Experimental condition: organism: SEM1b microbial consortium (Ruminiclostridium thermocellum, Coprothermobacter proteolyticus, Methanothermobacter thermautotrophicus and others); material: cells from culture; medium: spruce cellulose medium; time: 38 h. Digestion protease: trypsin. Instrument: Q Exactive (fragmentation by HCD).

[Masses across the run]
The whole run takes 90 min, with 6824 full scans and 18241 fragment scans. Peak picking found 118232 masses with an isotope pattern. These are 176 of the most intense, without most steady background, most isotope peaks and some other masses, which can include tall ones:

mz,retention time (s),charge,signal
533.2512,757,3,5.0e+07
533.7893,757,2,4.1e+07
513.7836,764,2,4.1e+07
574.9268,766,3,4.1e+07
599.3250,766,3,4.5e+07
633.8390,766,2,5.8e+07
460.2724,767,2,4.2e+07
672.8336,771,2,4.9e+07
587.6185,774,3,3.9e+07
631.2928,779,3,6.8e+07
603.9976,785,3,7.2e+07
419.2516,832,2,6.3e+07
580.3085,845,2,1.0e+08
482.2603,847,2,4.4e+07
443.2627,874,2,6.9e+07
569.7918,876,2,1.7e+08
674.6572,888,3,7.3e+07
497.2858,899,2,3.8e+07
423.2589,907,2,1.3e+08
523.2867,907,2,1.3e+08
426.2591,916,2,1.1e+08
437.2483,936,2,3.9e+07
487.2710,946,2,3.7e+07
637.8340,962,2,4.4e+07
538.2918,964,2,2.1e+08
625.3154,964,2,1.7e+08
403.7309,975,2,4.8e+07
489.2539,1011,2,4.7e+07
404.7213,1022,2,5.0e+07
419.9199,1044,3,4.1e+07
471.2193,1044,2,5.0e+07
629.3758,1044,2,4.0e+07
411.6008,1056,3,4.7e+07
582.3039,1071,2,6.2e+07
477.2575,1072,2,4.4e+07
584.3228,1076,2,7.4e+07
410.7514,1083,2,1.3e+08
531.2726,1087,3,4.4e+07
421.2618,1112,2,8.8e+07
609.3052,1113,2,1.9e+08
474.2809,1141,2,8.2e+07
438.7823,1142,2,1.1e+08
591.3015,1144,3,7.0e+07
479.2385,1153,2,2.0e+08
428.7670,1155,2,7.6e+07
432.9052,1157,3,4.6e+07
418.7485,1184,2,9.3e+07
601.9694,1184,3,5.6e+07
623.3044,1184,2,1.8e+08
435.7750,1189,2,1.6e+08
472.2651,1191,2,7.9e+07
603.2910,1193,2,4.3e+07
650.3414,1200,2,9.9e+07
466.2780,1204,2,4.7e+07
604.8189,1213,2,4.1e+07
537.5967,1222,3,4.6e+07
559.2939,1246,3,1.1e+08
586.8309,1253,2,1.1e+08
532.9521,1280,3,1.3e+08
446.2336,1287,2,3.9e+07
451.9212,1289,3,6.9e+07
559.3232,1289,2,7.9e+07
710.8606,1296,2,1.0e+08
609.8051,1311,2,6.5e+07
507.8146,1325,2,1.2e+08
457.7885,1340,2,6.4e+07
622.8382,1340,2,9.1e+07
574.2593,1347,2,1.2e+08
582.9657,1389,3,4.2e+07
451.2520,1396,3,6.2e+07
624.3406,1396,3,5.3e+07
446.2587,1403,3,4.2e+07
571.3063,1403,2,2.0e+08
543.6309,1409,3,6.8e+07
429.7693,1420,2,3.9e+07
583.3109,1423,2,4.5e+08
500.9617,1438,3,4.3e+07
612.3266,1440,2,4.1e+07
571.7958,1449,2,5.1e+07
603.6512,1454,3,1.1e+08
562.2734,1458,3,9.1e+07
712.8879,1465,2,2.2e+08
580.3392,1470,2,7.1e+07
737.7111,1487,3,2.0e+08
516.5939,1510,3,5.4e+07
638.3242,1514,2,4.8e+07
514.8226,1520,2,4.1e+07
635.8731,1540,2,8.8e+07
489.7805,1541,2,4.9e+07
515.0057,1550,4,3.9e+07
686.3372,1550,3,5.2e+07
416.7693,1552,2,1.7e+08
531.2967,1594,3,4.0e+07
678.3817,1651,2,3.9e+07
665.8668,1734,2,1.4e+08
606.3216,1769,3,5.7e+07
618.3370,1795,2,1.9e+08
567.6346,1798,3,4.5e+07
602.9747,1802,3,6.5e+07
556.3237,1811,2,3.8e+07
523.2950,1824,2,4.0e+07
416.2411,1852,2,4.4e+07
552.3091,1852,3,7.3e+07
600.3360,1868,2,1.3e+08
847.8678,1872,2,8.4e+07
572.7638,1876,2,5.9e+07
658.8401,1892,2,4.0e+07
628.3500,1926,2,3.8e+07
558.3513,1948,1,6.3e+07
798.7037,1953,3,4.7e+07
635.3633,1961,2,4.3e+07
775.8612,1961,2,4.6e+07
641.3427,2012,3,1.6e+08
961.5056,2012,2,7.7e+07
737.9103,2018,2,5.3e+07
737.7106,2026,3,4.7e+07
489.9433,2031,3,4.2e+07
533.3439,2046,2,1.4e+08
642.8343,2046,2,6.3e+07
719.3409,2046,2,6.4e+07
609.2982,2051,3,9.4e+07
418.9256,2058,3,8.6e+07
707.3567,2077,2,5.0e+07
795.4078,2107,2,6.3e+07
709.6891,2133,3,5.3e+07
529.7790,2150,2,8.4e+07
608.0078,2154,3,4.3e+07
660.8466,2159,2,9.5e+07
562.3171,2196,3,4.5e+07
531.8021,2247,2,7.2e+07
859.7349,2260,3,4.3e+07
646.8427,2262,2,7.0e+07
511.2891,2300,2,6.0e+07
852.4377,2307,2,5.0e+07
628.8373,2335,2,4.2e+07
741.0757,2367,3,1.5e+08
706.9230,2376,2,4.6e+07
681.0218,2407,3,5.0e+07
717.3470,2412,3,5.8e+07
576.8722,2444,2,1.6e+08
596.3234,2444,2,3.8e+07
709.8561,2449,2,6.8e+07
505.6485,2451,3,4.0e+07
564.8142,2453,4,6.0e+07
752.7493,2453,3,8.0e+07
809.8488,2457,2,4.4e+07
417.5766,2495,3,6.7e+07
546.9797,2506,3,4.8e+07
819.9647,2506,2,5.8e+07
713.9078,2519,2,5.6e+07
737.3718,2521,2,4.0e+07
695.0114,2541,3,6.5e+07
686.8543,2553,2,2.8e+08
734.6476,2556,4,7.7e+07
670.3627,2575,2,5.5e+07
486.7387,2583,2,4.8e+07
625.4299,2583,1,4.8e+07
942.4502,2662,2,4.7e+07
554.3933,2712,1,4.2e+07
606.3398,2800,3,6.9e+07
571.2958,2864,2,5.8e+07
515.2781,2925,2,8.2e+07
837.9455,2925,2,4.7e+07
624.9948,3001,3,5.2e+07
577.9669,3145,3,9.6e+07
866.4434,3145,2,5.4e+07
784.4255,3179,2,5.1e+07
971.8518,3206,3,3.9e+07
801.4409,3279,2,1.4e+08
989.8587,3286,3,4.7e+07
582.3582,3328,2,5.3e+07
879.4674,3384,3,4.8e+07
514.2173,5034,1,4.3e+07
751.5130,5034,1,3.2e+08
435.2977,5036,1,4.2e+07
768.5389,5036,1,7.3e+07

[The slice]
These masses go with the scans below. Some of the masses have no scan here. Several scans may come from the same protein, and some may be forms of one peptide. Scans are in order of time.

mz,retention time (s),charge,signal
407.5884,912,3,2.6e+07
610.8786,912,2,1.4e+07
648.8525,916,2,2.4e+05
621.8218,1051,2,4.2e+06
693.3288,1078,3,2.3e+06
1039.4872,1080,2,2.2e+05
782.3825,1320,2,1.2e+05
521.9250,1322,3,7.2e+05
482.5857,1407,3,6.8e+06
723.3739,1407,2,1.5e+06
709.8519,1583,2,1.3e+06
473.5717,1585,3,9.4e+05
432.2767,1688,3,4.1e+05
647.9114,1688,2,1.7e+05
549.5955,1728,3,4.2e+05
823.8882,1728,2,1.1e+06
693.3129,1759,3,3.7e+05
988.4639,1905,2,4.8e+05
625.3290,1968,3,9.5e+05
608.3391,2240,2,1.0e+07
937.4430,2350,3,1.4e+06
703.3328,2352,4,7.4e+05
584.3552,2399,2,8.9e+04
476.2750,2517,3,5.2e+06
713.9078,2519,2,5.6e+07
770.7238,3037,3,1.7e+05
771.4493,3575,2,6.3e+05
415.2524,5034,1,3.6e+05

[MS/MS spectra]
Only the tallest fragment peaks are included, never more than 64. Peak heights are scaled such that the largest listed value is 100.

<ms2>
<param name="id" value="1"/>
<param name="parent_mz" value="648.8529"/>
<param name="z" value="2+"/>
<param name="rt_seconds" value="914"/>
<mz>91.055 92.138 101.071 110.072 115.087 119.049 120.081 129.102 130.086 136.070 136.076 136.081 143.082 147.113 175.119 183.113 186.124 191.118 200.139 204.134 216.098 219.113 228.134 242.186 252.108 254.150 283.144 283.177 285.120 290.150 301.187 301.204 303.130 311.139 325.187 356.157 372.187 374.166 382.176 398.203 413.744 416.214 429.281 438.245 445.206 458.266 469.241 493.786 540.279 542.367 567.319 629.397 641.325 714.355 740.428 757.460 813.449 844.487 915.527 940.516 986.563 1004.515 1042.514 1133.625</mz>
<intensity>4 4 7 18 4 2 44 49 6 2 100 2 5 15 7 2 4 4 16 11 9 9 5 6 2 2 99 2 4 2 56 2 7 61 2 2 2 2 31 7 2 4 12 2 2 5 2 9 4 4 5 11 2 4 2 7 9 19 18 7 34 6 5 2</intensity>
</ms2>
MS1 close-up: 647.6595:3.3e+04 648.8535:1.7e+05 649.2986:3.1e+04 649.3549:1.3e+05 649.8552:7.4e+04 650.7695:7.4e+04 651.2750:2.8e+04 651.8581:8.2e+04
Best hit: YFAASQSLKPGK 0.99
From: Extracellular solute-binding protein family 1 (Cst_c26520, L7VS50, Thermoclostridium stercorarium)
Assignments: {"y1": 147.113, "y2": 204.134, "y3": 301.187, "y4": 429.281, "y5": 542.367, "y6": 629.397, "y7": 757.460, "y8": 844.487, "y9": 915.527, "y9++": 458.266, "y10": 986.563, "y10++": 493.786, "y11": 1133.625, "y11++": 567.319, "b2": 311.139, "b3": 382.176, "y1-H2O": 129.102, "y1-NH3": 130.086, "y2-H2O": 186.124, "y3-H2O": 283.177, "y7-NH3": 740.428, "y8-H2O++": 413.744, "a2": 283.144, "internal-AA-CO": 115.087, "internal-AA": 143.082, "internal-FA-CO": 191.118, "internal-SQ": 216.098, "internal-FA": 219.113, "internal-LK": 242.186, "internal-SQS-H2O": 285.120, "internal-FAA": 290.150, "internal-SQS": 303.130, "internal-ASQS": 374.166, "internal-SQSL": 416.214, "Imm-Q": 101.071, "Imm-F": 120.081, "Imm-Y": 136.076}

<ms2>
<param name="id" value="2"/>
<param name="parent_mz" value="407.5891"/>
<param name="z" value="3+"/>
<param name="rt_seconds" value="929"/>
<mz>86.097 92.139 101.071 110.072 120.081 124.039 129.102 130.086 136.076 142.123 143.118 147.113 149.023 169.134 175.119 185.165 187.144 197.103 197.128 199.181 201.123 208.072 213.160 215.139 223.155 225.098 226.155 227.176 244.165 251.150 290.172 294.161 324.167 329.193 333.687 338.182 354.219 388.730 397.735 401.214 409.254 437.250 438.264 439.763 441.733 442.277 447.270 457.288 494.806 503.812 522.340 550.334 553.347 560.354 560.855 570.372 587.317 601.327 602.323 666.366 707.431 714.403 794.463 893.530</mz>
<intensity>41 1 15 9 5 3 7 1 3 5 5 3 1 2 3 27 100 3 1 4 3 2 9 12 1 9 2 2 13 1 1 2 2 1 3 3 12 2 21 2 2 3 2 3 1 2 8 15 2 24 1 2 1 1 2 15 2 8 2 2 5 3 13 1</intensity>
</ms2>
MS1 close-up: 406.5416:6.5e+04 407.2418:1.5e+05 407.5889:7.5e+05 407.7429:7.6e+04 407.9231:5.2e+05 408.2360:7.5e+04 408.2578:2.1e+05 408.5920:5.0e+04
Best hit: TILVSHLGRPK 0.99
From: Phosphoglycerate kinase (pgk, A3DBQ0, Acetivibrio thermocellus)
Assignments: {"y1": 147.113, "y2": 244.165, "y4": 457.288, "y5": 570.372, "y6": 707.431, "y6++": 354.219, "y7": 794.463, "y7++": 397.735, "y8": 893.530, "y8++": 447.270, "y9++": 503.812, "y10++": 560.354, "b2": 215.139, "y1-H2O": 129.102, "y1-NH3": 130.086, "y2-H2O": 226.155, "y5-NH3": 553.347, "y7-H2O++": 388.730, "y8-H2O++": 438.264, "y9-H2O++": 494.806, "b2-H2O": 197.128, "a2": 187.144, "internal-LV-CO": 185.165, "internal-SH-CO": 197.103, "internal-IL-CO": 199.181, "internal-LV": 213.160, "internal-HL-CO": 223.155, "internal-SH": 225.098, "internal-IL": 227.176, "internal-HL": 251.150, "internal-VSH": 324.167, "internal-SHL": 338.182, "internal-LVSH": 437.250, "Imm-L/I": 86.097, "Imm-H": 110.072, "y10++ M+1": 560.855}

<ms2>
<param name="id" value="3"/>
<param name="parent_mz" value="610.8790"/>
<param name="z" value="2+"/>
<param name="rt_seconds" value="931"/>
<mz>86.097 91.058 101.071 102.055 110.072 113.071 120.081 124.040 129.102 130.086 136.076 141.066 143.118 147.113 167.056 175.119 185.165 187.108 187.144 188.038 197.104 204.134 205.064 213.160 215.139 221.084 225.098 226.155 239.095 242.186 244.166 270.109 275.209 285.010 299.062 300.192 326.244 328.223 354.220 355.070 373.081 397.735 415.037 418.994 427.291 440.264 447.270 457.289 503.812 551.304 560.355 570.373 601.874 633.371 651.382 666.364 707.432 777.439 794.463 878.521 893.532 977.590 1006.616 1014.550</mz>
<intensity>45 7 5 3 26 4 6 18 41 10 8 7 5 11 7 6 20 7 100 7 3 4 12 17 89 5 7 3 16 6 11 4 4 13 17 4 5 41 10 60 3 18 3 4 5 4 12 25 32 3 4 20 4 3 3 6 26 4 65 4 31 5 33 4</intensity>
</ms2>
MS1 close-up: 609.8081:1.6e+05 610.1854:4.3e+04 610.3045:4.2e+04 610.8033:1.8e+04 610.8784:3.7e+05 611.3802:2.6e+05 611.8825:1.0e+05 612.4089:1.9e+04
The same neutral mass as scan 2, at another charge and at about the same time. The peaks in common include that scan's y6, y6++, y7, y7++, y8, y8++, y9++ and y10++.
Best hit: TILVSHLGRPK 0.99
From: Phosphoglycerate kinase (pgk, A3DBQ0, Acetivibrio thermocellus)
Assignments: {"y1": 147.113, "y2": 244.166, "y4": 457.289, "y5": 570.373, "y6": 707.432, "y6++": 354.220, "y7": 794.463, "y7++": 397.735, "y8": 893.532, "y8++": 447.270, "y9": 1006.616, "y9++": 503.812, "y10++": 560.355, "b2": 215.139, "b3": 328.223, "b4": 427.291, "b6": 651.382, "b9": 977.590, "y1-H2O": 129.102, "y1-NH3": 130.086, "y2-H2O": 226.155, "y4-NH3": 440.264, "y7-NH3": 777.439, "b6-H2O": 633.371, "a2": 187.144, "precursor-H2O++": 601.874, "internal-LV-CO": 185.165, "internal-VS": 187.108, "internal-SH-CO": 197.104, "internal-LV": 213.160, "internal-SH": 225.098, "internal-LVS": 300.192, "internal-ILV": 326.244, "Imm-L/I": 86.097, "Imm-H": 110.072}

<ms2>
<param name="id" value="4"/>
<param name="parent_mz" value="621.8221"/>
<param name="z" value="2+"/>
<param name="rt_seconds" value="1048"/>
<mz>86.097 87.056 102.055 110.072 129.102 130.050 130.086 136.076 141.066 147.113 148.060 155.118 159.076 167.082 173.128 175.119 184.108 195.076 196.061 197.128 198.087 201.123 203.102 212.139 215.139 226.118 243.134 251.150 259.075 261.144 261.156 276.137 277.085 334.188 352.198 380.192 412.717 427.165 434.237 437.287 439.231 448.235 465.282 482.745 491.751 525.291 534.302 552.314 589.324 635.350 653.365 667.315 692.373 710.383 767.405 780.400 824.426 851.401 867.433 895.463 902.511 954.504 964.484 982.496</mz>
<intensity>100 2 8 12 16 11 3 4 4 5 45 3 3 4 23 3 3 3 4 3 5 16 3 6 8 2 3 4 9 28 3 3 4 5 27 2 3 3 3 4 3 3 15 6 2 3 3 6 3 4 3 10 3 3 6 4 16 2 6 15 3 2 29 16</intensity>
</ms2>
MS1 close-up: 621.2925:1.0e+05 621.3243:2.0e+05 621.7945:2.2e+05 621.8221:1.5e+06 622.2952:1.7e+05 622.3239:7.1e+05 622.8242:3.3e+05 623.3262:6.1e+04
Best hit: ITHISTGGGASLE 0.99
From: Phosphoglycerate kinase (pgk, A3DBQ0, Acetivibrio thermocellus)
Assignments: {"y1": 148.060, "y2": 261.144, "b2": 215.139, "b3": 352.198, "b4": 465.282, "b5": 552.314, "b6": 653.365, "b7": 710.383, "b8": 767.405, "b9": 824.426, "b9++": 412.717, "b10": 895.463, "b10++": 448.235, "b11": 982.496, "b11++": 491.751, "y1-H2O": 130.050, "y2-H2O": 243.134, "b2-H2O": 197.128, "b3-H2O": 334.188, "b5-H2O": 534.302, "b6-H2O": 635.350, "b7-H2O": 692.373, "b10-H2O++": 439.231, "b11-H2O": 964.484, "b11-H2O++": 482.745, "a4": 437.287, "a11": 954.504, "internal-TG-H2O": 141.066, "internal-TG": 159.076, "internal-IS-CO": 173.128, "internal-IS": 201.123, "internal-HI": 251.150, "Imm-L/I": 86.097, "Imm-E": 102.055, "Imm-H": 110.072}

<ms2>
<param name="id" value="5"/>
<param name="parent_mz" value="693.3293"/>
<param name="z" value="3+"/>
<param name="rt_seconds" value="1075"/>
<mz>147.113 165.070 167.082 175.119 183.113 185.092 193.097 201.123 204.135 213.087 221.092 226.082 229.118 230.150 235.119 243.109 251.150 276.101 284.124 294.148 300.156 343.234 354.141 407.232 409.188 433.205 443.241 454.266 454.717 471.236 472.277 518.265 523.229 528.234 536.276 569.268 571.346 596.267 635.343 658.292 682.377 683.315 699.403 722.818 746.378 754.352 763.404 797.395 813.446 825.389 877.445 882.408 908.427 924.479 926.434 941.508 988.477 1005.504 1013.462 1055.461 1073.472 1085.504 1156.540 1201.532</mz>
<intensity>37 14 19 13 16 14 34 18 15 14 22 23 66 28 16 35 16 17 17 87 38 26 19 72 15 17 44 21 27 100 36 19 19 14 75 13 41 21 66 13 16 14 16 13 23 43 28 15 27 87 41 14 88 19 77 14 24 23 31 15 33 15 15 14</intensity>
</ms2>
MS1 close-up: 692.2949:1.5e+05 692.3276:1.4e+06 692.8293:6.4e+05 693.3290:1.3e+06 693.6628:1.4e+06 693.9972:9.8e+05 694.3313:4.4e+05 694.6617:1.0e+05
Best hit: GYIHPDAATM[+15.9949]QNQVELM[+15.9949]K 0.99
From: Extracellular solute-binding protein family 1 (Cst_c26520, L7VS50, Thermoclostridium stercorarium)
Assignments: {"y1": 147.113, "y2": 294.148, "y3": 407.232, "y4": 536.276, "y5": 635.343, "y6": 763.404, "y7": 877.445, "y8": 1005.504, "b2": 221.092, "b4": 471.236, "b6": 683.315, "b7": 754.352, "b8": 825.389, "b9": 926.434, "b10": 1073.472, "b11": 1201.532, "b12++": 658.292, "y2-CH4SO": 230.150, "y3-CH4SO": 343.234, "y4-CH4SO": 472.277, "y4-H2O": 518.265, "y5-CH4SO": 571.346, "y6-CH4SO": 699.403, "y6-NH3": 746.378, "y7-CH4SO": 813.446, "y8-CH4SO": 941.508, "y8-NH3": 988.477, "b9-H2O": 908.427, "b9-H2O++": 454.717, "b10-H2O": 1055.461, "b10-H2O++": 528.234, "a2": 193.097, "a4": 443.241, "a8": 797.395, "internal-PD-CO": 185.092, "internal-VE-CO": 201.123, "internal-PD": 213.087, "internal-VE": 229.118, "internal-HP": 235.119, "internal-QN": 243.109, "internal-IH": 251.150, "internal-M[+15.9949]Q": 276.101, "internal-PDA": 284.124}

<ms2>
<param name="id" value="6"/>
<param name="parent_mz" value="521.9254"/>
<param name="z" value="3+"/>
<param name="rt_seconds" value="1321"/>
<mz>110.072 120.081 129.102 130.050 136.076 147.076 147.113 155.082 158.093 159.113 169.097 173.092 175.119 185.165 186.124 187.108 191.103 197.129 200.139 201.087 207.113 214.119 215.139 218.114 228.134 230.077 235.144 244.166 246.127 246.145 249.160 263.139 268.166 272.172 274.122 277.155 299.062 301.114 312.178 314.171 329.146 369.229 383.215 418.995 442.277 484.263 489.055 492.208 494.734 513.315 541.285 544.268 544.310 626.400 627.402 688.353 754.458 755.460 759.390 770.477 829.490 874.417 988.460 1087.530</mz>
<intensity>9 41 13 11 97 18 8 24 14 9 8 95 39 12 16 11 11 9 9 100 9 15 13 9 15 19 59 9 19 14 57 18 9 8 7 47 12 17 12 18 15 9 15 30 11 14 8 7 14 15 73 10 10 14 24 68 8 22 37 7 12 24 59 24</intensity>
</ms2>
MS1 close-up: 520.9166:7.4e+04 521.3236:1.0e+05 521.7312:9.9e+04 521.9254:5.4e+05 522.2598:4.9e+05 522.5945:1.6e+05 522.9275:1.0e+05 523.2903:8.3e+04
Best hit: AEIYVNDAFGTAHR 0.99
From: Phosphoglycerate kinase (pgk, A3DBQ0, Acetivibrio thermocellus)
Assignments: {"y1": 175.119, "y2": 312.178, "y3": 383.215, "y4": 484.263, "y5": 541.285, "y6": 688.353, "y7": 759.390, "y8": 874.417, "y9": 988.460, "y9++": 494.734, "y10": 1087.530, "y10++": 544.268, "b2": 201.087, "b3": 314.171, "y1-NH3": 158.093, "a2": 173.092, "internal-VN-CO": 186.124, "internal-VN": 214.119, "internal-ND": 230.077, "internal-YV-CO": 235.144, "internal-IY-CO": 249.160, "internal-YV": 263.139, "internal-IY": 277.155, "internal-NDA": 301.114, "internal-VND": 329.146, "internal-YVND": 492.208, "Imm-H": 110.072, "Imm-F": 120.081, "Imm-Y": 136.076}

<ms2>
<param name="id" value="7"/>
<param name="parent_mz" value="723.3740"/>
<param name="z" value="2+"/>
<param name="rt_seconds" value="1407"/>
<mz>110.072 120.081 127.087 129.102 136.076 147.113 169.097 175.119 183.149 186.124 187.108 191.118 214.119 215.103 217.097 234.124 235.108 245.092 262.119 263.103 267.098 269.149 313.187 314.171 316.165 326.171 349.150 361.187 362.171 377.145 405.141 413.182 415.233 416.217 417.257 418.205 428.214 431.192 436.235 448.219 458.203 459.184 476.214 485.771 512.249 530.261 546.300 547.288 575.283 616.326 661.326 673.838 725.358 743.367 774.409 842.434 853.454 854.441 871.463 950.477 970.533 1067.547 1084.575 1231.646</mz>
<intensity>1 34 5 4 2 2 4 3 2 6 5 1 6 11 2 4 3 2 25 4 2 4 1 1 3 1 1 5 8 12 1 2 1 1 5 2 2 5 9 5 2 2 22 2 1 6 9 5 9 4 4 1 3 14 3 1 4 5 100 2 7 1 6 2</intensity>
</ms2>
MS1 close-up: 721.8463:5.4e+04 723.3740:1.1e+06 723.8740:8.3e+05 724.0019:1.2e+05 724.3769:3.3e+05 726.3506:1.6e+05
Best hit: VDFNVPLDENRK 0.99
From: Phosphoglycerate kinase (pgk, A3DBQ0, Acetivibrio thermocellus)
Assignments: {"y1": 147.113, "y3": 417.257, "y4": 546.300, "y5": 661.326, "y6": 774.409, "y7": 871.463, "y7++": 436.235, "y8": 970.533, "y8++": 485.771, "y9": 1084.575, "y10": 1231.646, "y10++": 616.326, "y11++": 673.838, "b2": 215.103, "b3": 362.171, "b4": 476.214, "b5": 575.283, "y1-H2O": 129.102, "y7-H2O": 853.454, "y7-NH3": 854.441, "y9-NH3": 1067.547, "b4-H2O": 458.203, "b4-NH3": 459.184, "a2": 187.108, "a4": 448.219, "a5": 547.288, "internal-NV-CO": 186.124, "internal-NV": 214.119, "internal-FN-CO": 234.124, "internal-DF-CO": 235.108, "internal-FN": 262.119, "internal-DF": 263.103, "internal-PLD": 326.171, "internal-FNV": 361.187, "internal-DFN": 377.145, "internal-PLDENR": 725.358, "Imm-F": 120.081}

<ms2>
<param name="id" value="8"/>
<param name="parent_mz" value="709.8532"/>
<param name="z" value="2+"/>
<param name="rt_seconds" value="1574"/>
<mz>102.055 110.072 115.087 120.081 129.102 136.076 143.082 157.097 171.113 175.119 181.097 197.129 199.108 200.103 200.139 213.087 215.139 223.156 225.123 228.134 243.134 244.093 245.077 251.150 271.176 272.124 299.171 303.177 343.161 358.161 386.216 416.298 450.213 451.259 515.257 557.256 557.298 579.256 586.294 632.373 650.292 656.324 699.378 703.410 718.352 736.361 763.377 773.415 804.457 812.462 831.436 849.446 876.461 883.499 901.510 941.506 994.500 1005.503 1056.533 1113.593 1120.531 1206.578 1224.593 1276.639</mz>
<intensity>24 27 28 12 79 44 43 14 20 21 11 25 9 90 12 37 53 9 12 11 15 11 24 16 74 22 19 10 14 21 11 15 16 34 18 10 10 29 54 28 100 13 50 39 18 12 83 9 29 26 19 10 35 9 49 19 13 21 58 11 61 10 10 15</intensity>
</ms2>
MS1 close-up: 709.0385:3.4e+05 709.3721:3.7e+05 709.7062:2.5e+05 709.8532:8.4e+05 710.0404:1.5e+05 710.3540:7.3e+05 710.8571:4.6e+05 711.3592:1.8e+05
Best hit: AAGVDELIAEM[+15.9949]QR 0.99
From: Extracellular solute-binding protein family 1 (Cst_c26520, L7VS50, Thermoclostridium stercorarium)
Assignments: {"y1": 175.119, "y2": 303.177, "y3": 450.213, "y4": 579.256, "y5": 650.292, "y6": 763.377, "y7": 876.461, "y8": 1005.503, "y9": 1120.531, "b2": 143.082, "b3": 200.103, "b4": 299.171, "b7": 656.324, "y3-CH4SO": 386.216, "y4-CH4SO": 515.257, "y5-CH4SO": 586.294, "y6-CH4SO": 699.378, "y7-CH4SO": 812.462, "y8-CH4SO": 941.506, "y9-CH4SO": 1056.533, "a2": 115.087, "a4": 271.176, "internal-AGV": 228.134, "internal-GVD": 272.124, "internal-AGVD": 343.161, "internal-DEL": 358.161, "Imm-E": 102.055}

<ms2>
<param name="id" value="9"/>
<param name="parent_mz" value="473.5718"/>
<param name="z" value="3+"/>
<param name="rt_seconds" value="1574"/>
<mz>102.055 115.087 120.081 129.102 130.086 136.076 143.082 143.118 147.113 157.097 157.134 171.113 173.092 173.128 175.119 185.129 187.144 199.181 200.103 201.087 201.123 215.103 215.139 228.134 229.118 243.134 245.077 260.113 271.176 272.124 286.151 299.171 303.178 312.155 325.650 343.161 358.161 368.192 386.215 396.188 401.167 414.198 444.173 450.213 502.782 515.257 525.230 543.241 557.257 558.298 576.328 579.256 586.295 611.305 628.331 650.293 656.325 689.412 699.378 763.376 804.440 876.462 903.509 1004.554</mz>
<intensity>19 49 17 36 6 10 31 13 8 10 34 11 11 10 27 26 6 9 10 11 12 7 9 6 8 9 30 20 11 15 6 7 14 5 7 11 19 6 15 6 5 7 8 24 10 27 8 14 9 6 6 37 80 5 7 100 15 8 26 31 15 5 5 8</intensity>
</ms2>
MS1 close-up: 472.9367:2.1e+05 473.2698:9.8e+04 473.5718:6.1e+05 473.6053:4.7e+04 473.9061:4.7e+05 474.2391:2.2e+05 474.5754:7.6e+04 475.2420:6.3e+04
Same neutral mass as scan 8, at another charge and at about the same time. Recurring here: scan 8's b7, y1, y2, y3, y4, y5, y6 and y7.
Best hit: AAGVDELIAEM[+15.9949]QR 0.99
From: Extracellular solute-binding protein family 1 (Cst_c26520, L7VS50, Thermoclostridium stercorarium)
Assignments: {"y1": 175.119, "y2": 303.178, "y3": 450.213, "y4": 579.256, "y5": 650.293, "y5++": 325.650, "y6": 763.376, "y7": 876.462, "b2": 143.082, "b3": 200.103, "b4": 299.171, "b5": 414.198, "b6": 543.241, "b7": 656.325, "y2-NH3": 286.151, "y3-CH4SO": 386.215, "y4-CH4SO": 515.257, "y5-CH4SO": 586.295, "y6-CH4SO": 699.378, "b5-H2O": 396.188, "b6-H2O": 525.230, "a2": 115.087, "a4": 271.176, "a7": 628.331, "internal-AGV": 228.134, "internal-GVD": 272.124, "internal-AGVD": 343.161, "internal-DEL": 358.161, "internal-GVDE": 401.167, "Imm-E": 102.055}

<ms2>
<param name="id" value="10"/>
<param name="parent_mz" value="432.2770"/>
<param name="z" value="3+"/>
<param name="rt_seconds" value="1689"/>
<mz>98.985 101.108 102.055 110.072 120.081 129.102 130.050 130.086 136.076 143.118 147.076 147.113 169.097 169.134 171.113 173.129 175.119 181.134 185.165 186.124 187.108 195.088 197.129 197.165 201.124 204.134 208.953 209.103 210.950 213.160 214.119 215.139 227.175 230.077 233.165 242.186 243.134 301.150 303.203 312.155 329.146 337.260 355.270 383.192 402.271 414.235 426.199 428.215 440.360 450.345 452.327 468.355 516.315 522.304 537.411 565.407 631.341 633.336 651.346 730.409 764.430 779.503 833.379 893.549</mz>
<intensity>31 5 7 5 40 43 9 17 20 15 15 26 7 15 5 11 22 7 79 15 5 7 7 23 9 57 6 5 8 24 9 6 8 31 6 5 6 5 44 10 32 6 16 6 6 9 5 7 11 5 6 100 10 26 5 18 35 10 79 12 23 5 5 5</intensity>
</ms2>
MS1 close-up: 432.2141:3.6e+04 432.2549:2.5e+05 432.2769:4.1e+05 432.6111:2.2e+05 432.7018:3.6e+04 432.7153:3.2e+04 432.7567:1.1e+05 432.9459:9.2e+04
Best hit: KLLLPVDNVVGK 0.99
From: Phosphoglycerate kinase (pgk, A3DBQ0, Acetivibrio thermocellus)
Assignments: {"y1": 147.113, "y2": 204.134, "y3": 303.203, "y4": 402.271, "y5": 516.315, "y6": 631.341, "y7": 730.409, "y8++": 414.235, "b2": 242.186, "b3": 355.270, "b4": 468.355, "b5": 565.407, "b7": 779.503, "b8": 893.549, "y1-H2O": 129.102, "y1-NH3": 130.086, "y2-H2O": 186.124, "y2-NH3": 187.108, "b3-H2O": 337.260, "b3-H2O++": 169.134, "b4-H2O": 450.345, "a1": 101.108, "a4": 440.360, "a5": 537.411, "internal-PVD": 312.155, "internal-VDN": 329.146, "internal-PVDN": 426.199, "internal-VDNV": 428.215}

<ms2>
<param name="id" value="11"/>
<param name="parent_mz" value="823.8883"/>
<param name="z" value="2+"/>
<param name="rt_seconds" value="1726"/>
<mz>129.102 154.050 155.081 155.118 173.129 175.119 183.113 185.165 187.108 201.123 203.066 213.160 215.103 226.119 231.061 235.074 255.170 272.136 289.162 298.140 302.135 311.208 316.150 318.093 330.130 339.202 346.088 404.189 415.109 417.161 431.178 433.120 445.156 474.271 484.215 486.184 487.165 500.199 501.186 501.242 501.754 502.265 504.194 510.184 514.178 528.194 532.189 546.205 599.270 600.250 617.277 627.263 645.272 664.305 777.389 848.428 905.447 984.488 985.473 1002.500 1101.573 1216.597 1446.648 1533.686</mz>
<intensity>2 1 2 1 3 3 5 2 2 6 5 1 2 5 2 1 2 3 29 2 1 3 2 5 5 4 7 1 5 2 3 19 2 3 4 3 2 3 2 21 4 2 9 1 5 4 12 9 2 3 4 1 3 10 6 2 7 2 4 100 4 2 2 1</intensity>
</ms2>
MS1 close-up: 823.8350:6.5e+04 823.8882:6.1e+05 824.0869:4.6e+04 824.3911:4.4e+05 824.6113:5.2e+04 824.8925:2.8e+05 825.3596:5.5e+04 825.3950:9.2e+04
Best hit: ISDDDVPGALYPDNR 0.99
From: Extracellular solute-binding protein family 1 (Cst_c26520, L7VS50, Thermoclostridium stercorarium)
Assignments: {"y1": 175.119, "y2": 289.162, "y3": 404.189, "y4": 501.242, "y5": 664.305, "y6": 777.389, "y7": 848.428, "y8": 905.447, "y9": 1002.500, "y9++": 501.754, "y10": 1101.573, "y11": 1216.597, "y13": 1446.648, "y14": 1533.686, "b2": 201.123, "b3": 316.150, "b4": 431.178, "b5": 546.205, "b6": 645.272, "y2-NH3": 272.136, "y4-NH3": 484.215, "y9-H2O": 984.488, "y9-NH3": 985.473, "b2-H2O": 183.113, "b3-H2O": 298.140, "b5-H2O": 528.194, "b6-H2O": 627.263, "a2": 173.129, "a6": 617.277, "internal-PG": 155.081, "internal-DV-CO": 187.108, "internal-SD": 203.066, "internal-DV": 215.103, "internal-PGA": 226.119, "internal-DD": 231.061, "internal-SDD": 318.093, "internal-DDV": 330.130, "internal-PGAL": 339.202, "internal-DDD": 346.088, "internal-SDDD": 433.120, "internal-DDDV": 445.156, "internal-PGALY": 502.265}

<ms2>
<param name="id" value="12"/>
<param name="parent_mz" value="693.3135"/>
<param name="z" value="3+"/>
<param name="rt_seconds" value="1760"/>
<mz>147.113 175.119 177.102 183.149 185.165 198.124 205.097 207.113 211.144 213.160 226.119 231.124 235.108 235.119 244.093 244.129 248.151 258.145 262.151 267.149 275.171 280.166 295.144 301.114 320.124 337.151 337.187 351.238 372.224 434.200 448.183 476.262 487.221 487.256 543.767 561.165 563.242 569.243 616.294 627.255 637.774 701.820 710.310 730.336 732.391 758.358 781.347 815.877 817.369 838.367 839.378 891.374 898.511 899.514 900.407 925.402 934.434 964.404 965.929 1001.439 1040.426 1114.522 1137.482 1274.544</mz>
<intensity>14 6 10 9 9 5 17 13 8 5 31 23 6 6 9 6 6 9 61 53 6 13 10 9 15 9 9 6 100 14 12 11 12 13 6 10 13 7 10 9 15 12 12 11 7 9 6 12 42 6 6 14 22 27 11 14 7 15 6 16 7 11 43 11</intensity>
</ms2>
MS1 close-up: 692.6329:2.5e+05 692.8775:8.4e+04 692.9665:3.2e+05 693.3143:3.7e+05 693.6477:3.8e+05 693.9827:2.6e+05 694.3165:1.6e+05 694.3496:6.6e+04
Best hit: FGDQFKDYLM[+15.9949]SNEDPQK 0.99
From: Extracellular solute-binding protein family 1 (Cst_c26520, L7VS50, Thermoclostridium stercorarium)
Assignments: {"y1": 147.113, "y2": 275.171, "y3": 372.224, "y4": 487.256, "y4++": 244.129, "y5": 616.294, "y6": 730.336, "y7": 817.369, "y8": 964.404, "y13++": 815.877, "y16++": 965.929, "b2": 205.097, "b3": 320.124, "b4": 448.183, "b7": 838.367, "b8": 1001.439, "b9": 1114.522, "y2-NH3": 258.145, "y8-CH4SO": 900.407, "a2": 177.102, "internal-GDQ": 301.114}

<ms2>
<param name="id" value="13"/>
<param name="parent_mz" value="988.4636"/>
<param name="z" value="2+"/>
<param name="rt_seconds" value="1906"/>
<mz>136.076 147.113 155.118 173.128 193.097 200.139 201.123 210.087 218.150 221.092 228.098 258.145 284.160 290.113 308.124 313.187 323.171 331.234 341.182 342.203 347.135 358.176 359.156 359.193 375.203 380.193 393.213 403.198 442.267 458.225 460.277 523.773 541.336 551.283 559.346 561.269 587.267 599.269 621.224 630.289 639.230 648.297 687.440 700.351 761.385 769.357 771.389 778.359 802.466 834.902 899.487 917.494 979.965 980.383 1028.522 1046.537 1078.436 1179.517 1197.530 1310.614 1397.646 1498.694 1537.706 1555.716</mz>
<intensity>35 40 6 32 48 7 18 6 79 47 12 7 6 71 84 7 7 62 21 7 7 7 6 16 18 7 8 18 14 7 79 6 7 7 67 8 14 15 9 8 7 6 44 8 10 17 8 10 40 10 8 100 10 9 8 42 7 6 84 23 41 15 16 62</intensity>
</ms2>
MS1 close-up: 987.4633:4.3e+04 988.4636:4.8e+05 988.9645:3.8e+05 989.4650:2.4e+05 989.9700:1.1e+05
Best hit: GYSIGTSLC[+47.9847]EDDKVELAK 0.90
From: Phosphoglycerate kinase (pgk, A3DBQ0, Acetivibrio thermocellus)
Assignments: {"y1": 147.113, "y2": 218.150, "y3": 331.234, "y4": 460.277, "y5": 559.346, "y6": 687.440, "y7": 802.466, "y8": 917.494, "y9": 1046.537, "y9++": 523.773, "y10": 1197.530, "y10++": 599.269, "y11": 1310.614, "y12": 1397.646, "y13": 1498.694, "y14": 1555.716, "y14++": 778.359, "y15++": 834.902, "b2": 221.092, "b3": 308.124, "y2-H2O": 200.139, "y2-NH3": 201.123, "y4-H2O": 442.267, "y5-H2O": 541.336, "y8-H2O": 899.487, "y9-H2O": 1028.522, "y10-H2O": 1179.517, "y14-H2O": 1537.706, "y14-H2O++": 769.357, "b3-H2O": 290.113, "b4-H2O": 403.198, "b6-H2O": 561.269, "b7-H2O": 648.297, "b8-H2O": 761.385, "a2": 193.097, "internal-SIG": 258.145, "internal-VEL": 342.203, "internal-DDK": 359.156, "internal-SIGT": 359.193, "internal-DDKV": 458.225, "Imm-Y": 136.076}

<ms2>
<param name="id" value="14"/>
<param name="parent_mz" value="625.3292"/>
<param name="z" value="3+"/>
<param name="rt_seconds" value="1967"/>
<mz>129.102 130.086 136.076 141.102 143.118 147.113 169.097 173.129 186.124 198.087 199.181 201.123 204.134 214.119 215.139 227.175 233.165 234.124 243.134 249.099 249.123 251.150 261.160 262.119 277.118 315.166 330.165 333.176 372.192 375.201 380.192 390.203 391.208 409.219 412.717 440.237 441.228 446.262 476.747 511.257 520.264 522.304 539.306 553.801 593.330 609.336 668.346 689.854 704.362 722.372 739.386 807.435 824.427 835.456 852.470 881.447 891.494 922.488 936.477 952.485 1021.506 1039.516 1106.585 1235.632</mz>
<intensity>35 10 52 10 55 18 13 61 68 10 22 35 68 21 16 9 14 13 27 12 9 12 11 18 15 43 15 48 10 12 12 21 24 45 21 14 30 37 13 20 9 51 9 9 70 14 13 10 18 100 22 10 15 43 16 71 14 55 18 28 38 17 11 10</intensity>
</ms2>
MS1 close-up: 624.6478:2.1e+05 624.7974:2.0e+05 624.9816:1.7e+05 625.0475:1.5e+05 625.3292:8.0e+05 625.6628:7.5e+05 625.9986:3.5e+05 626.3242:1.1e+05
Best hit: ITH[+57.0215]ISTGGGASLEFLEGK 0.70 or something else 0.30
From: Phosphoglycerate kinase (pgk, A3DBQ0, Acetivibrio thermocellus), if the peptide is right
Assignments: {"y1": 147.113, "y2": 204.134, "y3": 333.176, "y4": 446.262, "y5": 593.330, "y6": 722.372, "y7": 835.456, "y8": 922.488, "b2": 215.139, "b3": 409.219, "b4": 522.304, "b5": 609.336, "b8": 824.427, "b8++": 412.717, "b9": 881.447, "b9++": 441.228, "b10": 952.485, "b10++": 476.747, "b11": 1039.516, "b11++": 520.264, "y1-H2O": 129.102, "y1-NH3": 130.086, "y2-H2O": 186.124, "y3-H2O": 315.166, "y6-H2O": 704.362, "b3-H2O": 391.208, "b7-H2O++": 375.201, "b11-H2O": 1021.506, "b11-H2O++": 511.257, "internal-IS-CO": 173.129, "internal-IS": 201.123, "internal-FL-CO": 233.165, "internal-LE": 243.134, "internal-EF-CO": 249.123, "internal-FL": 261.160, "internal-EF": 277.118, "internal-SLE": 330.165, "internal-LEF-H2O": 372.192, "internal-LEF": 390.203}

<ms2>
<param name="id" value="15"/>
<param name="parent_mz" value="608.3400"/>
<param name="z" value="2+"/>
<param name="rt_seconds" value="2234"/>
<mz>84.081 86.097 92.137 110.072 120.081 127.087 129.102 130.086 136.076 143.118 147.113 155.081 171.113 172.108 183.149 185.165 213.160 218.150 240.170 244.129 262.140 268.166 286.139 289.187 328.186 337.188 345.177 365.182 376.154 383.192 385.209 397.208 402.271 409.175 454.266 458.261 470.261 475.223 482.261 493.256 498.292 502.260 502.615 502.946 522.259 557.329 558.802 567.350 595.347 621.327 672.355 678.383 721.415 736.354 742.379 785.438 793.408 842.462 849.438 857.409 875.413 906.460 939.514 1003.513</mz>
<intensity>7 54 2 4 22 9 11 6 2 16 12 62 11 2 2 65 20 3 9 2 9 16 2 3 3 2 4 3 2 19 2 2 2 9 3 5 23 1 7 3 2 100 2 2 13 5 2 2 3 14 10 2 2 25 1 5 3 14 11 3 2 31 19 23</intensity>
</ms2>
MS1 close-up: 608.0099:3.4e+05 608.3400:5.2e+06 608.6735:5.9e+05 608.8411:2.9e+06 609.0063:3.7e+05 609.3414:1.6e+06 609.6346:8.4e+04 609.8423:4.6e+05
Best hit: VLPGIDVLM[+15.9949]DK 0.99
From: Phosphoglycerate kinase (pgk, A3DBQ0, Acetivibrio thermocellus)
Assignments: {"y1": 147.113, "y2": 262.140, "y3": 409.175, "y4": 522.259, "y5": 621.327, "y6": 736.354, "y7": 849.438, "y8": 906.460, "y9": 1003.513, "y9++": 502.260, "y10++": 558.802, "b2": 213.160, "b6": 595.347, "y1-H2O": 129.102, "y1-NH3": 130.086, "y2-H2O": 244.129, "y3-CH4SO": 345.177, "y4-CH4SO": 458.261, "y5-CH4SO": 557.329, "y6-CH4SO": 672.355, "y7-CH4SO": 785.438, "y8-CH4SO": 842.462, "y9-CH4SO": 939.514, "y9-CH4SO++": 470.261, "y9-H2O++": 493.256, "a2": 185.165, "a6": 567.350, "internal-PG-CO": 127.087, "internal-GI-CO": 143.118, "internal-PG": 155.081, "internal-GI": 171.113, "internal-LPG": 268.166, "internal-GID": 286.139, "internal-IDV": 328.186, "internal-LM[+15.9949]D": 376.154, "internal-PGID": 383.192, "internal-GIDV": 385.209, "internal-DVLM[+15.9949]": 475.223, "internal-PGIDV": 482.261, "Imm-K-NH3": 84.081, "Imm-L/I": 86.097}

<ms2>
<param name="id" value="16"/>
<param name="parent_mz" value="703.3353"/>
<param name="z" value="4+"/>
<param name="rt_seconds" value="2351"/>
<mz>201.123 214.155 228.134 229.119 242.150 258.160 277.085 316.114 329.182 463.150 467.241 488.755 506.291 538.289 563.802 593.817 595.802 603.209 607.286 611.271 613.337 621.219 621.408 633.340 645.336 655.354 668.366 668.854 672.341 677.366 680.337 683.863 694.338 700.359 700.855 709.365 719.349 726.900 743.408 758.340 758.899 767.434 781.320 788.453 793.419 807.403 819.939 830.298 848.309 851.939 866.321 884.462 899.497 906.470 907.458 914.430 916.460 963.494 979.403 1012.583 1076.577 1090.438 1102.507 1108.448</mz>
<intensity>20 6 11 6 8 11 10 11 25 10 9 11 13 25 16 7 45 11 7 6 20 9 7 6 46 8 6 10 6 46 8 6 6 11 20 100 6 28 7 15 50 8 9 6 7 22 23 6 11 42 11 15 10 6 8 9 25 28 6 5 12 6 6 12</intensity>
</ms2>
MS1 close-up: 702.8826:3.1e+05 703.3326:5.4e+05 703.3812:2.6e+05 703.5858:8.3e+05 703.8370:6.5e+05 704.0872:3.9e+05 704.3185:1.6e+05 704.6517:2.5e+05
Best hit: DAEMSATTGIEWVQVDVTRPVM[+15.9949]SNR picked at isotope +2 0.90
From: Extracellular solute-binding protein family 1 (Cst_c26520, L7VS50, Thermoclostridium stercorarium)
Assignments: {"y6": 719.349, "y8++": 488.755, "y9++": 538.289, "y10++": 595.802, "y11++": 645.336, "y12++": 709.365, "y13++": 758.899, "y14++": 851.939, "y15++": 916.460, "b3": 316.114, "y6-CH4SO": 655.354, "y9-CH4SO++": 506.291, "y10-CH4SO++": 563.802, "y11-CH4SO++": 613.337, "y12-CH4SO++": 677.366, "y12-H2O++": 700.359, "y12-NH3++": 700.855, "y13-CH4SO++": 726.900, "y14-CH4SO++": 819.939, "y15-CH4SO++": 884.462, "y15-H2O++": 907.458, "internal-VT": 201.123, "internal-VQ": 228.134}

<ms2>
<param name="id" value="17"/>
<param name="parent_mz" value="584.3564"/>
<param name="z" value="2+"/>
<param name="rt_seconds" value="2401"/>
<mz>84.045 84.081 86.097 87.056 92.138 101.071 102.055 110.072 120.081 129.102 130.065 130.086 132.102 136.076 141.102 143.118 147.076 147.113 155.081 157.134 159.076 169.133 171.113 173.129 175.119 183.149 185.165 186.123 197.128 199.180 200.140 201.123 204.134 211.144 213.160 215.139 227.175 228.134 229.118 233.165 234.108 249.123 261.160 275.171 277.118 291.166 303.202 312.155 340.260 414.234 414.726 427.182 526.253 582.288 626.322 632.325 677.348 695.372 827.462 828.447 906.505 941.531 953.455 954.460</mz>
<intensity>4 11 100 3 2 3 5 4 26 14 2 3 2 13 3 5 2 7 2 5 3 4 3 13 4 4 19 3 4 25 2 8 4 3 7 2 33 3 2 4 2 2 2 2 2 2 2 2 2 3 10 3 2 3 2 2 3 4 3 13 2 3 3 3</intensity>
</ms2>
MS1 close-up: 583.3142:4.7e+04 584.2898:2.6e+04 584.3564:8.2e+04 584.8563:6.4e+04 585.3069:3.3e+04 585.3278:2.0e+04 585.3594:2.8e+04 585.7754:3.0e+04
Compared with scan 10, this peptide measures about 127.11 Da lighter. Shared peaks include scan 10's y1, y2 and y3.
Best hit: LLLPVDN[+0.9840]VVGK 0.95
From: Phosphoglycerate kinase (pgk, A3DBQ0, Acetivibrio thermocellus)
Assignments: {"y1": 147.113, "y2": 204.134, "y3": 303.202, "y6": 632.325, "y8": 828.447, "y8++": 414.726, "y9": 941.531, "b2": 227.175, "b3": 340.260, "y1-H2O": 129.102, "y1-NH3": 130.086, "y2-H2O": 186.123, "a2": 199.180, "internal-PV-CO": 169.133, "internal-LP-CO": 183.149, "internal-PV": 197.128, "internal-LP": 211.144, "internal-PVD": 312.155, "internal-PVDN[+0.9840]": 427.182, "internal-PVDN[+0.9840]V": 526.253, "Imm-K-NH3": 84.081, "Imm-L/I": 86.097}

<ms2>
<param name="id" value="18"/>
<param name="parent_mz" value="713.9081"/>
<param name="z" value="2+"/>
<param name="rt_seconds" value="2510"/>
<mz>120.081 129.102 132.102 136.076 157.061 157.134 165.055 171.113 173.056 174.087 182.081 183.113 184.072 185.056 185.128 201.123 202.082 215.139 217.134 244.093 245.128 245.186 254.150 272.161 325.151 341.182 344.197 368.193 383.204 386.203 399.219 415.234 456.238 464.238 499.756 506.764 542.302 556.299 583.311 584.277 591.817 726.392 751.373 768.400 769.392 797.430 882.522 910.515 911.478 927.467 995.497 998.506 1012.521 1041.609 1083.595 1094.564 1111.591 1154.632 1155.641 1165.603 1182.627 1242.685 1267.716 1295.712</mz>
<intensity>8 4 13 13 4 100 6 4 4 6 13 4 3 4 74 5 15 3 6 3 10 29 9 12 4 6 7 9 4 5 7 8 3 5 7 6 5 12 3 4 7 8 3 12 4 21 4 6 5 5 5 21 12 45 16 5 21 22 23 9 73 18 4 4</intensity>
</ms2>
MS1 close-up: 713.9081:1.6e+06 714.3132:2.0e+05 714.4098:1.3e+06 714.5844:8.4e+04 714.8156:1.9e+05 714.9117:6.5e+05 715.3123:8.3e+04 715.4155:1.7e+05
Best hit: ALSNPERPFVAIL 0.99
From: Phosphoglycerate kinase (pgk, A3DBQ0, Acetivibrio thermocellus)
Assignments: {"y1": 132.102, "y2": 245.186, "y9": 1041.609, "y11": 1242.685, "b2": 185.128, "b3": 272.161, "b4": 386.203, "b7": 768.400, "b9": 1012.521, "b9++": 506.764, "b10": 1111.591, "b10++": 556.299, "b11": 1182.627, "b11++": 591.817, "b12": 1295.712, "b3-H2O": 254.150, "b4-H2O": 368.193, "b7-NH3": 751.373, "b9-NH3": 995.497, "b10-NH3": 1094.564, "b11-NH3": 1165.603, "a2": 157.134, "a10": 1083.595, "a11": 1154.632, "a12": 1267.716, "internal-VA": 171.113, "internal-SN-CO": 174.087, "internal-LS-H2O": 183.113, "internal-SN-H2O": 184.072, "internal-LS": 201.123, "internal-SN": 202.082, "internal-PF-CO": 217.134, "internal-PF": 245.128, "internal-PFV": 344.197, "internal-PER": 383.204, "internal-PFVA": 415.234, "internal-PERPFV": 726.392, "Imm-F": 120.081, "a11 M+1": 1155.641}

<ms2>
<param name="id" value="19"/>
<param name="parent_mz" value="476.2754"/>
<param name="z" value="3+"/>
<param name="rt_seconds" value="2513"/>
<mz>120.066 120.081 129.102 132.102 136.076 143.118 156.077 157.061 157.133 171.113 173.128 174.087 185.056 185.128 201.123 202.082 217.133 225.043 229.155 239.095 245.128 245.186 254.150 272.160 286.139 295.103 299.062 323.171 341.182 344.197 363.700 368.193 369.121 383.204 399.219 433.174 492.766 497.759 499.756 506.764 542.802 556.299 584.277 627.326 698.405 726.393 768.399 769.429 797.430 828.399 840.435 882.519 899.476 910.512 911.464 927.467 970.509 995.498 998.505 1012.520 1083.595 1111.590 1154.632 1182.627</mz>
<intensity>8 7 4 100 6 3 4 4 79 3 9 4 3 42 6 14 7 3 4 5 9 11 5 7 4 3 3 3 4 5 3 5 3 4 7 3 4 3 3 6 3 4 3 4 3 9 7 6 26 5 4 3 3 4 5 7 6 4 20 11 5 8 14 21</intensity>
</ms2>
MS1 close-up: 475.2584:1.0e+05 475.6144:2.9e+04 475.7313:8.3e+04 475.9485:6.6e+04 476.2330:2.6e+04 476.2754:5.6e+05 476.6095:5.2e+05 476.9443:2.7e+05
Same neutral mass as scan 18, in a different charge state and at about the same time. Shared peaks include that scan's b7, b9, b9++, b10, b10++, b11, y1 and y2.
Best hit: ALSNPERPFVAIL 0.99
From: Phosphoglycerate kinase (pgk, A3DBQ0, Acetivibrio thermocellus)
Assignments: {"y1": 132.102, "y2": 245.186, "b2": 185.128, "b3": 272.160, "b7": 768.399, "b9": 1012.520, "b9++": 506.764, "b10": 1111.590, "b10++": 556.299, "b11": 1182.627, "b3-H2O": 254.150, "b4-H2O": 368.193, "b9-NH3": 995.498, "b9-H2O++": 497.759, "a2": 157.133, "a10": 1083.595, "a11": 1154.632, "internal-VA-CO": 143.118, "internal-VA": 171.113, "internal-LS-CO": 173.128, "internal-SN-CO": 174.087, "internal-LS": 201.123, "internal-SN": 202.082, "internal-PF-CO": 217.133, "internal-PF": 245.128, "internal-PFV": 344.197, "internal-PER": 383.204, "internal-PERPF": 627.326, "internal-PERPFV": 726.393, "Imm-F": 120.081}

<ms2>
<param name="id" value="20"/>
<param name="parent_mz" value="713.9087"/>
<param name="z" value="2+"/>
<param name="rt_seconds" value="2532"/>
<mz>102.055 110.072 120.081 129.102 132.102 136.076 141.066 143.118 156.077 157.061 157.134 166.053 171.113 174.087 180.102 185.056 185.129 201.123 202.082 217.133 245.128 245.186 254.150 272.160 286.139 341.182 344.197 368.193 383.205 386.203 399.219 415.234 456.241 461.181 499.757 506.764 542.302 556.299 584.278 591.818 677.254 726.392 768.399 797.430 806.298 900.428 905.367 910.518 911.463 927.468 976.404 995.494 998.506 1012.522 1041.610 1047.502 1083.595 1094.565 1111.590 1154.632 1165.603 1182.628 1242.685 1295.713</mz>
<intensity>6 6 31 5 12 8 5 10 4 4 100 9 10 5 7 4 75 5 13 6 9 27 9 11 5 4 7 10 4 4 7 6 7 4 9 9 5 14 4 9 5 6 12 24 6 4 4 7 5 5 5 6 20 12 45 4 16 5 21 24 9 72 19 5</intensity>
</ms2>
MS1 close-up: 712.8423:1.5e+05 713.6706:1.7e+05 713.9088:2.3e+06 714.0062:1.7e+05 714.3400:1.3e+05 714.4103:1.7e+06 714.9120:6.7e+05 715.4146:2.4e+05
Same precursor as scan 18 and at about the same time. Shared peaks include scan 18's b10++, b11, b11++, b12, y1, y2, y9 and y11.
Best hit: ALSNPERPFVAIL 0.99
From: Phosphoglycerate kinase (pgk, A3DBQ0, Acetivibrio thermocellus)
Assignments: {"y1": 132.102, "y2": 245.186, "y9": 1041.610, "y11": 1242.685, "b2": 185.129, "b3": 272.160, "b4": 386.203, "b7": 768.399, "b9": 1012.522, "b9++": 506.764, "b10": 1111.590, "b10++": 556.299, "b11": 1182.628, "b11++": 591.818, "b12": 1295.713, "b3-H2O": 254.150, "b4-H2O": 368.193, "b9-NH3": 995.494, "b10-NH3": 1094.565, "b11-NH3": 1165.603, "a2": 157.134, "a10": 1083.595, "a11": 1154.632, "internal-VA-CO": 143.118, "internal-VA": 171.113, "internal-SN-CO": 174.087, "internal-LS": 201.123, "internal-SN": 202.082, "internal-PF-CO": 217.133, "internal-PF": 245.128, "internal-PFV": 344.197, "internal-PER": 383.205, "internal-PFVA": 415.234, "internal-PERPFV": 726.392, "Imm-E": 102.055, "Imm-F": 120.081}

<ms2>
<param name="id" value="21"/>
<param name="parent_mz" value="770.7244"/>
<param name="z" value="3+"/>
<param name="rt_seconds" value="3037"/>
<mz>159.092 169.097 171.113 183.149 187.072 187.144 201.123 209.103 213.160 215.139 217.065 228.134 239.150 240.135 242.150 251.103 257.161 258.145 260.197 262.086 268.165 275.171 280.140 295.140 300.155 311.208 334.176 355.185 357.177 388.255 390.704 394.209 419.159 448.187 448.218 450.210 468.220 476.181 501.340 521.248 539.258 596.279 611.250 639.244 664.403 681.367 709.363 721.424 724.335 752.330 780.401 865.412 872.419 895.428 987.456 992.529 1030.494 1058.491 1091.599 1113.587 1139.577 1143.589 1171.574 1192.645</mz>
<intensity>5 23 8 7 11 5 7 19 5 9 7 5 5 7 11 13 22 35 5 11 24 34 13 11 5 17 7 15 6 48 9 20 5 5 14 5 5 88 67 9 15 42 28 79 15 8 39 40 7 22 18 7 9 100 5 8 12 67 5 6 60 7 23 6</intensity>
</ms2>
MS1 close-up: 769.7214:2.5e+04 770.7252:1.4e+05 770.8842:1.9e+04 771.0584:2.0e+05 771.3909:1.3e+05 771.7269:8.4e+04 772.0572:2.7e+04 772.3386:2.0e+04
Best hit: AHASTAGLADYLPAVC[+47.9847]GYLIQK 0.90
From: Phosphoglycerate kinase (pgk, A3DBQ0, Acetivibrio thermocellus)
Assignments: {"y2": 275.171, "y3": 388.255, "y4": 501.340, "y5": 664.403, "y6": 721.424, "y7": 872.419, "y10": 1139.577, "b2": 209.103, "b3": 280.140, "b5": 468.220, "b6": 539.258, "b7": 596.279, "b8": 709.363, "b8++": 355.185, "b9": 780.401, "b9++": 390.704, "b10": 895.428, "b10++": 448.218, "b11": 1058.491, "b12": 1171.574, "y2-H2O": 257.161, "y2-NH3": 258.145, "b5-H2O": 450.210, "b6-H2O": 521.248, "a8": 681.367, "a11": 1030.494, "internal-PA": 169.097, "internal-GL": 171.113, "internal-AD": 187.072, "internal-IQ": 242.150, "internal-PAV": 268.165, "internal-LAD": 300.155, "internal-GYL": 334.176, "internal-GLAD": 357.177, "internal-PAVC[+47.9847]": 419.159, "internal-PAVC[+47.9847]G": 476.181, "internal-PAVC[+47.9847]GY": 639.244}

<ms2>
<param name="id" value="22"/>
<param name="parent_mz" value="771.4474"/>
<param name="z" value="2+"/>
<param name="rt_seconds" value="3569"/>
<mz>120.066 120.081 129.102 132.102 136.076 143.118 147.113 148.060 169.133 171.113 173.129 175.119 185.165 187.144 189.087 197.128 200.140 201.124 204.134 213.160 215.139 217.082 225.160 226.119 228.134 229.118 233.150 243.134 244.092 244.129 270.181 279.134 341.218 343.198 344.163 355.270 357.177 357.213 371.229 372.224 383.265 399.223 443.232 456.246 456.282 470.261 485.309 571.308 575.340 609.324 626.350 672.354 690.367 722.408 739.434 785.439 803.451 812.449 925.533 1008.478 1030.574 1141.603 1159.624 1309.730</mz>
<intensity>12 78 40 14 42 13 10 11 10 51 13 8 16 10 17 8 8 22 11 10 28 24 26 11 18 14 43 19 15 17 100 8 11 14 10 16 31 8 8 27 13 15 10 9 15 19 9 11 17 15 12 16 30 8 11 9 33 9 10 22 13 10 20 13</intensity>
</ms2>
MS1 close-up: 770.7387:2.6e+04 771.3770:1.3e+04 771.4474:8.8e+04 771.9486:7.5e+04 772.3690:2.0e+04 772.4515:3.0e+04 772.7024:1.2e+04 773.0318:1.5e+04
Best hit: IGVIENLIDKVDTL 0.99
From: Phosphoglycerate kinase (pgk, A3DBQ0, Acetivibrio thermocellus)
Assignments: {"y1": 132.102, "y2": 233.150, "y5": 575.340, "y6": 690.367, "y7": 803.451, "y9": 1030.574, "y10": 1159.624, "b2": 171.113, "b3": 270.181, "b4": 383.265, "b6": 626.350, "b7": 739.434, "b12": 1309.730, "y2-H2O": 215.139, "y6-H2O": 672.354, "y7-H2O": 785.439, "y10-H2O": 1141.603, "y10-H2O++": 571.308, "b6-NH3": 609.324, "b7-NH3": 722.408, "a2": 143.118, "a4": 355.270, "internal-VI-CO": 185.165, "internal-DT-CO": 189.087, "internal-NL-CO": 200.140, "internal-ID-CO": 201.124, "internal-VI": 213.160, "internal-DT": 217.082, "internal-NL": 228.134, "internal-ID": 229.118, "internal-IE": 243.134, "internal-EN": 244.092, "internal-DK": 244.129, "internal-NLI": 341.218, "internal-DKV": 343.198, "internal-IEN": 357.177, "internal-IDK": 357.213, "internal-GVIE": 399.223, "internal-VIEN": 456.246, "internal-IDKV": 456.282, "internal-IENL": 470.261}

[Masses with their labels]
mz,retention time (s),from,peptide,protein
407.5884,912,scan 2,TILVSHLGRPK,pgk
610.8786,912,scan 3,TILVSHLGRPK,pgk
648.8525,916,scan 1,YFAASQSLKPGK,Extracellular solute-binding protein family 1 (L7VS50)
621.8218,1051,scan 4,ITHISTGGGASLE,pgk
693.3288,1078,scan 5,GYIHPDAATM[+15.9949]QNQVELM[+15.9949]K,Extracellular solute-binding protein family 1 (L7VS50)
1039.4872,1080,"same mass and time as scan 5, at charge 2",GYIHPDAATM[+15.9949]QNQVELM[+15.9949]K,Extracellular solute-binding protein family 1 (L7VS50)
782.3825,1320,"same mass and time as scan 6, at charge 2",AEIYVNDAFGTAHR,pgk
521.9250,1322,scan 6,AEIYVNDAFGTAHR,pgk
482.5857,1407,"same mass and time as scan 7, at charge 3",VDFNVPLDENRK,pgk
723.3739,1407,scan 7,VDFNVPLDENRK,pgk
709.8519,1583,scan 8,AAGVDELIAEM[+15.9949]QR,Extracellular solute-binding protein family 1 (L7VS50)
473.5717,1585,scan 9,AAGVDELIAEM[+15.9949]QR,Extracellular solute-binding protein family 1 (L7VS50)
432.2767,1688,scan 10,KLLLPVDNVVGK,pgk
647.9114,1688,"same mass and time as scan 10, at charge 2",KLLLPVDNVVGK,pgk
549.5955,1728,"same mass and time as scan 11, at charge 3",ISDDDVPGALYPDNR,Extracellular solute-binding protein family 1 (L7VS50)
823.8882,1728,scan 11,ISDDDVPGALYPDNR,Extracellular solute-binding protein family 1 (L7VS50)
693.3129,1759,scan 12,FGDQFKDYLM[+15.9949]SNEDPQK,Extracellular solute-binding protein family 1 (L7VS50)
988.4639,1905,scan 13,GYSIGTSLC[+47.9847]EDDKVELAK,pgk
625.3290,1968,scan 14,ITH[+57.0215]ISTGGGASLEFLEGK (uncertain),"pgk, if the peptide is right"
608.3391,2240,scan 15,VLPGIDVLM[+15.9949]DK,pgk
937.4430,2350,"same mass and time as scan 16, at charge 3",DAEMSATTGIEWVQVDVTRPVM[+15.9949]SNR picked at isotope +2,Extracellular solute-binding protein family 1 (L7VS50)
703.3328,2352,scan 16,DAEMSATTGIEWVQVDVTRPVM[+15.9949]SNR picked at isotope +2,Extracellular solute-binding protein family 1 (L7VS50)
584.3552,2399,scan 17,LLLPVDN[+0.9840]VVGK,pgk
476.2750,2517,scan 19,ALSNPERPFVAIL,pgk
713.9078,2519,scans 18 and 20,ALSNPERPFVAIL,pgk
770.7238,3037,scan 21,AHASTAGLADYLPAVC[+47.9847]GYLIQK,pgk
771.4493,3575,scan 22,IGVIENLIDKVDTL,pgk
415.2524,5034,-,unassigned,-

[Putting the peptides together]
- Scans 1, 5, 8, 9, 11, 12 and 16: 6 peptides of Extracellular solute-binding protein family 1 (Cst_c26520, L7VS50, Thermoclostridium stercorarium). These scans cover residues 236-250, 277-294, 298-334, 405-421 and 485-497 of its 508 residues.
- Scans 2, 3, 4, 6, 7, 10, 13, 15, 17, 18, 19, 20, 21 and 22: 11 peptides of Phosphoglycerate kinase (pgk, A3DBQ0, Acetivibrio thermocellus). These scans cover residues 23-34, 58-68, 142-177, 185-197, 206-219, 234-251, 263-274, 369-381 and 387-397 of its 397 residues. Scan 14 may belong here too.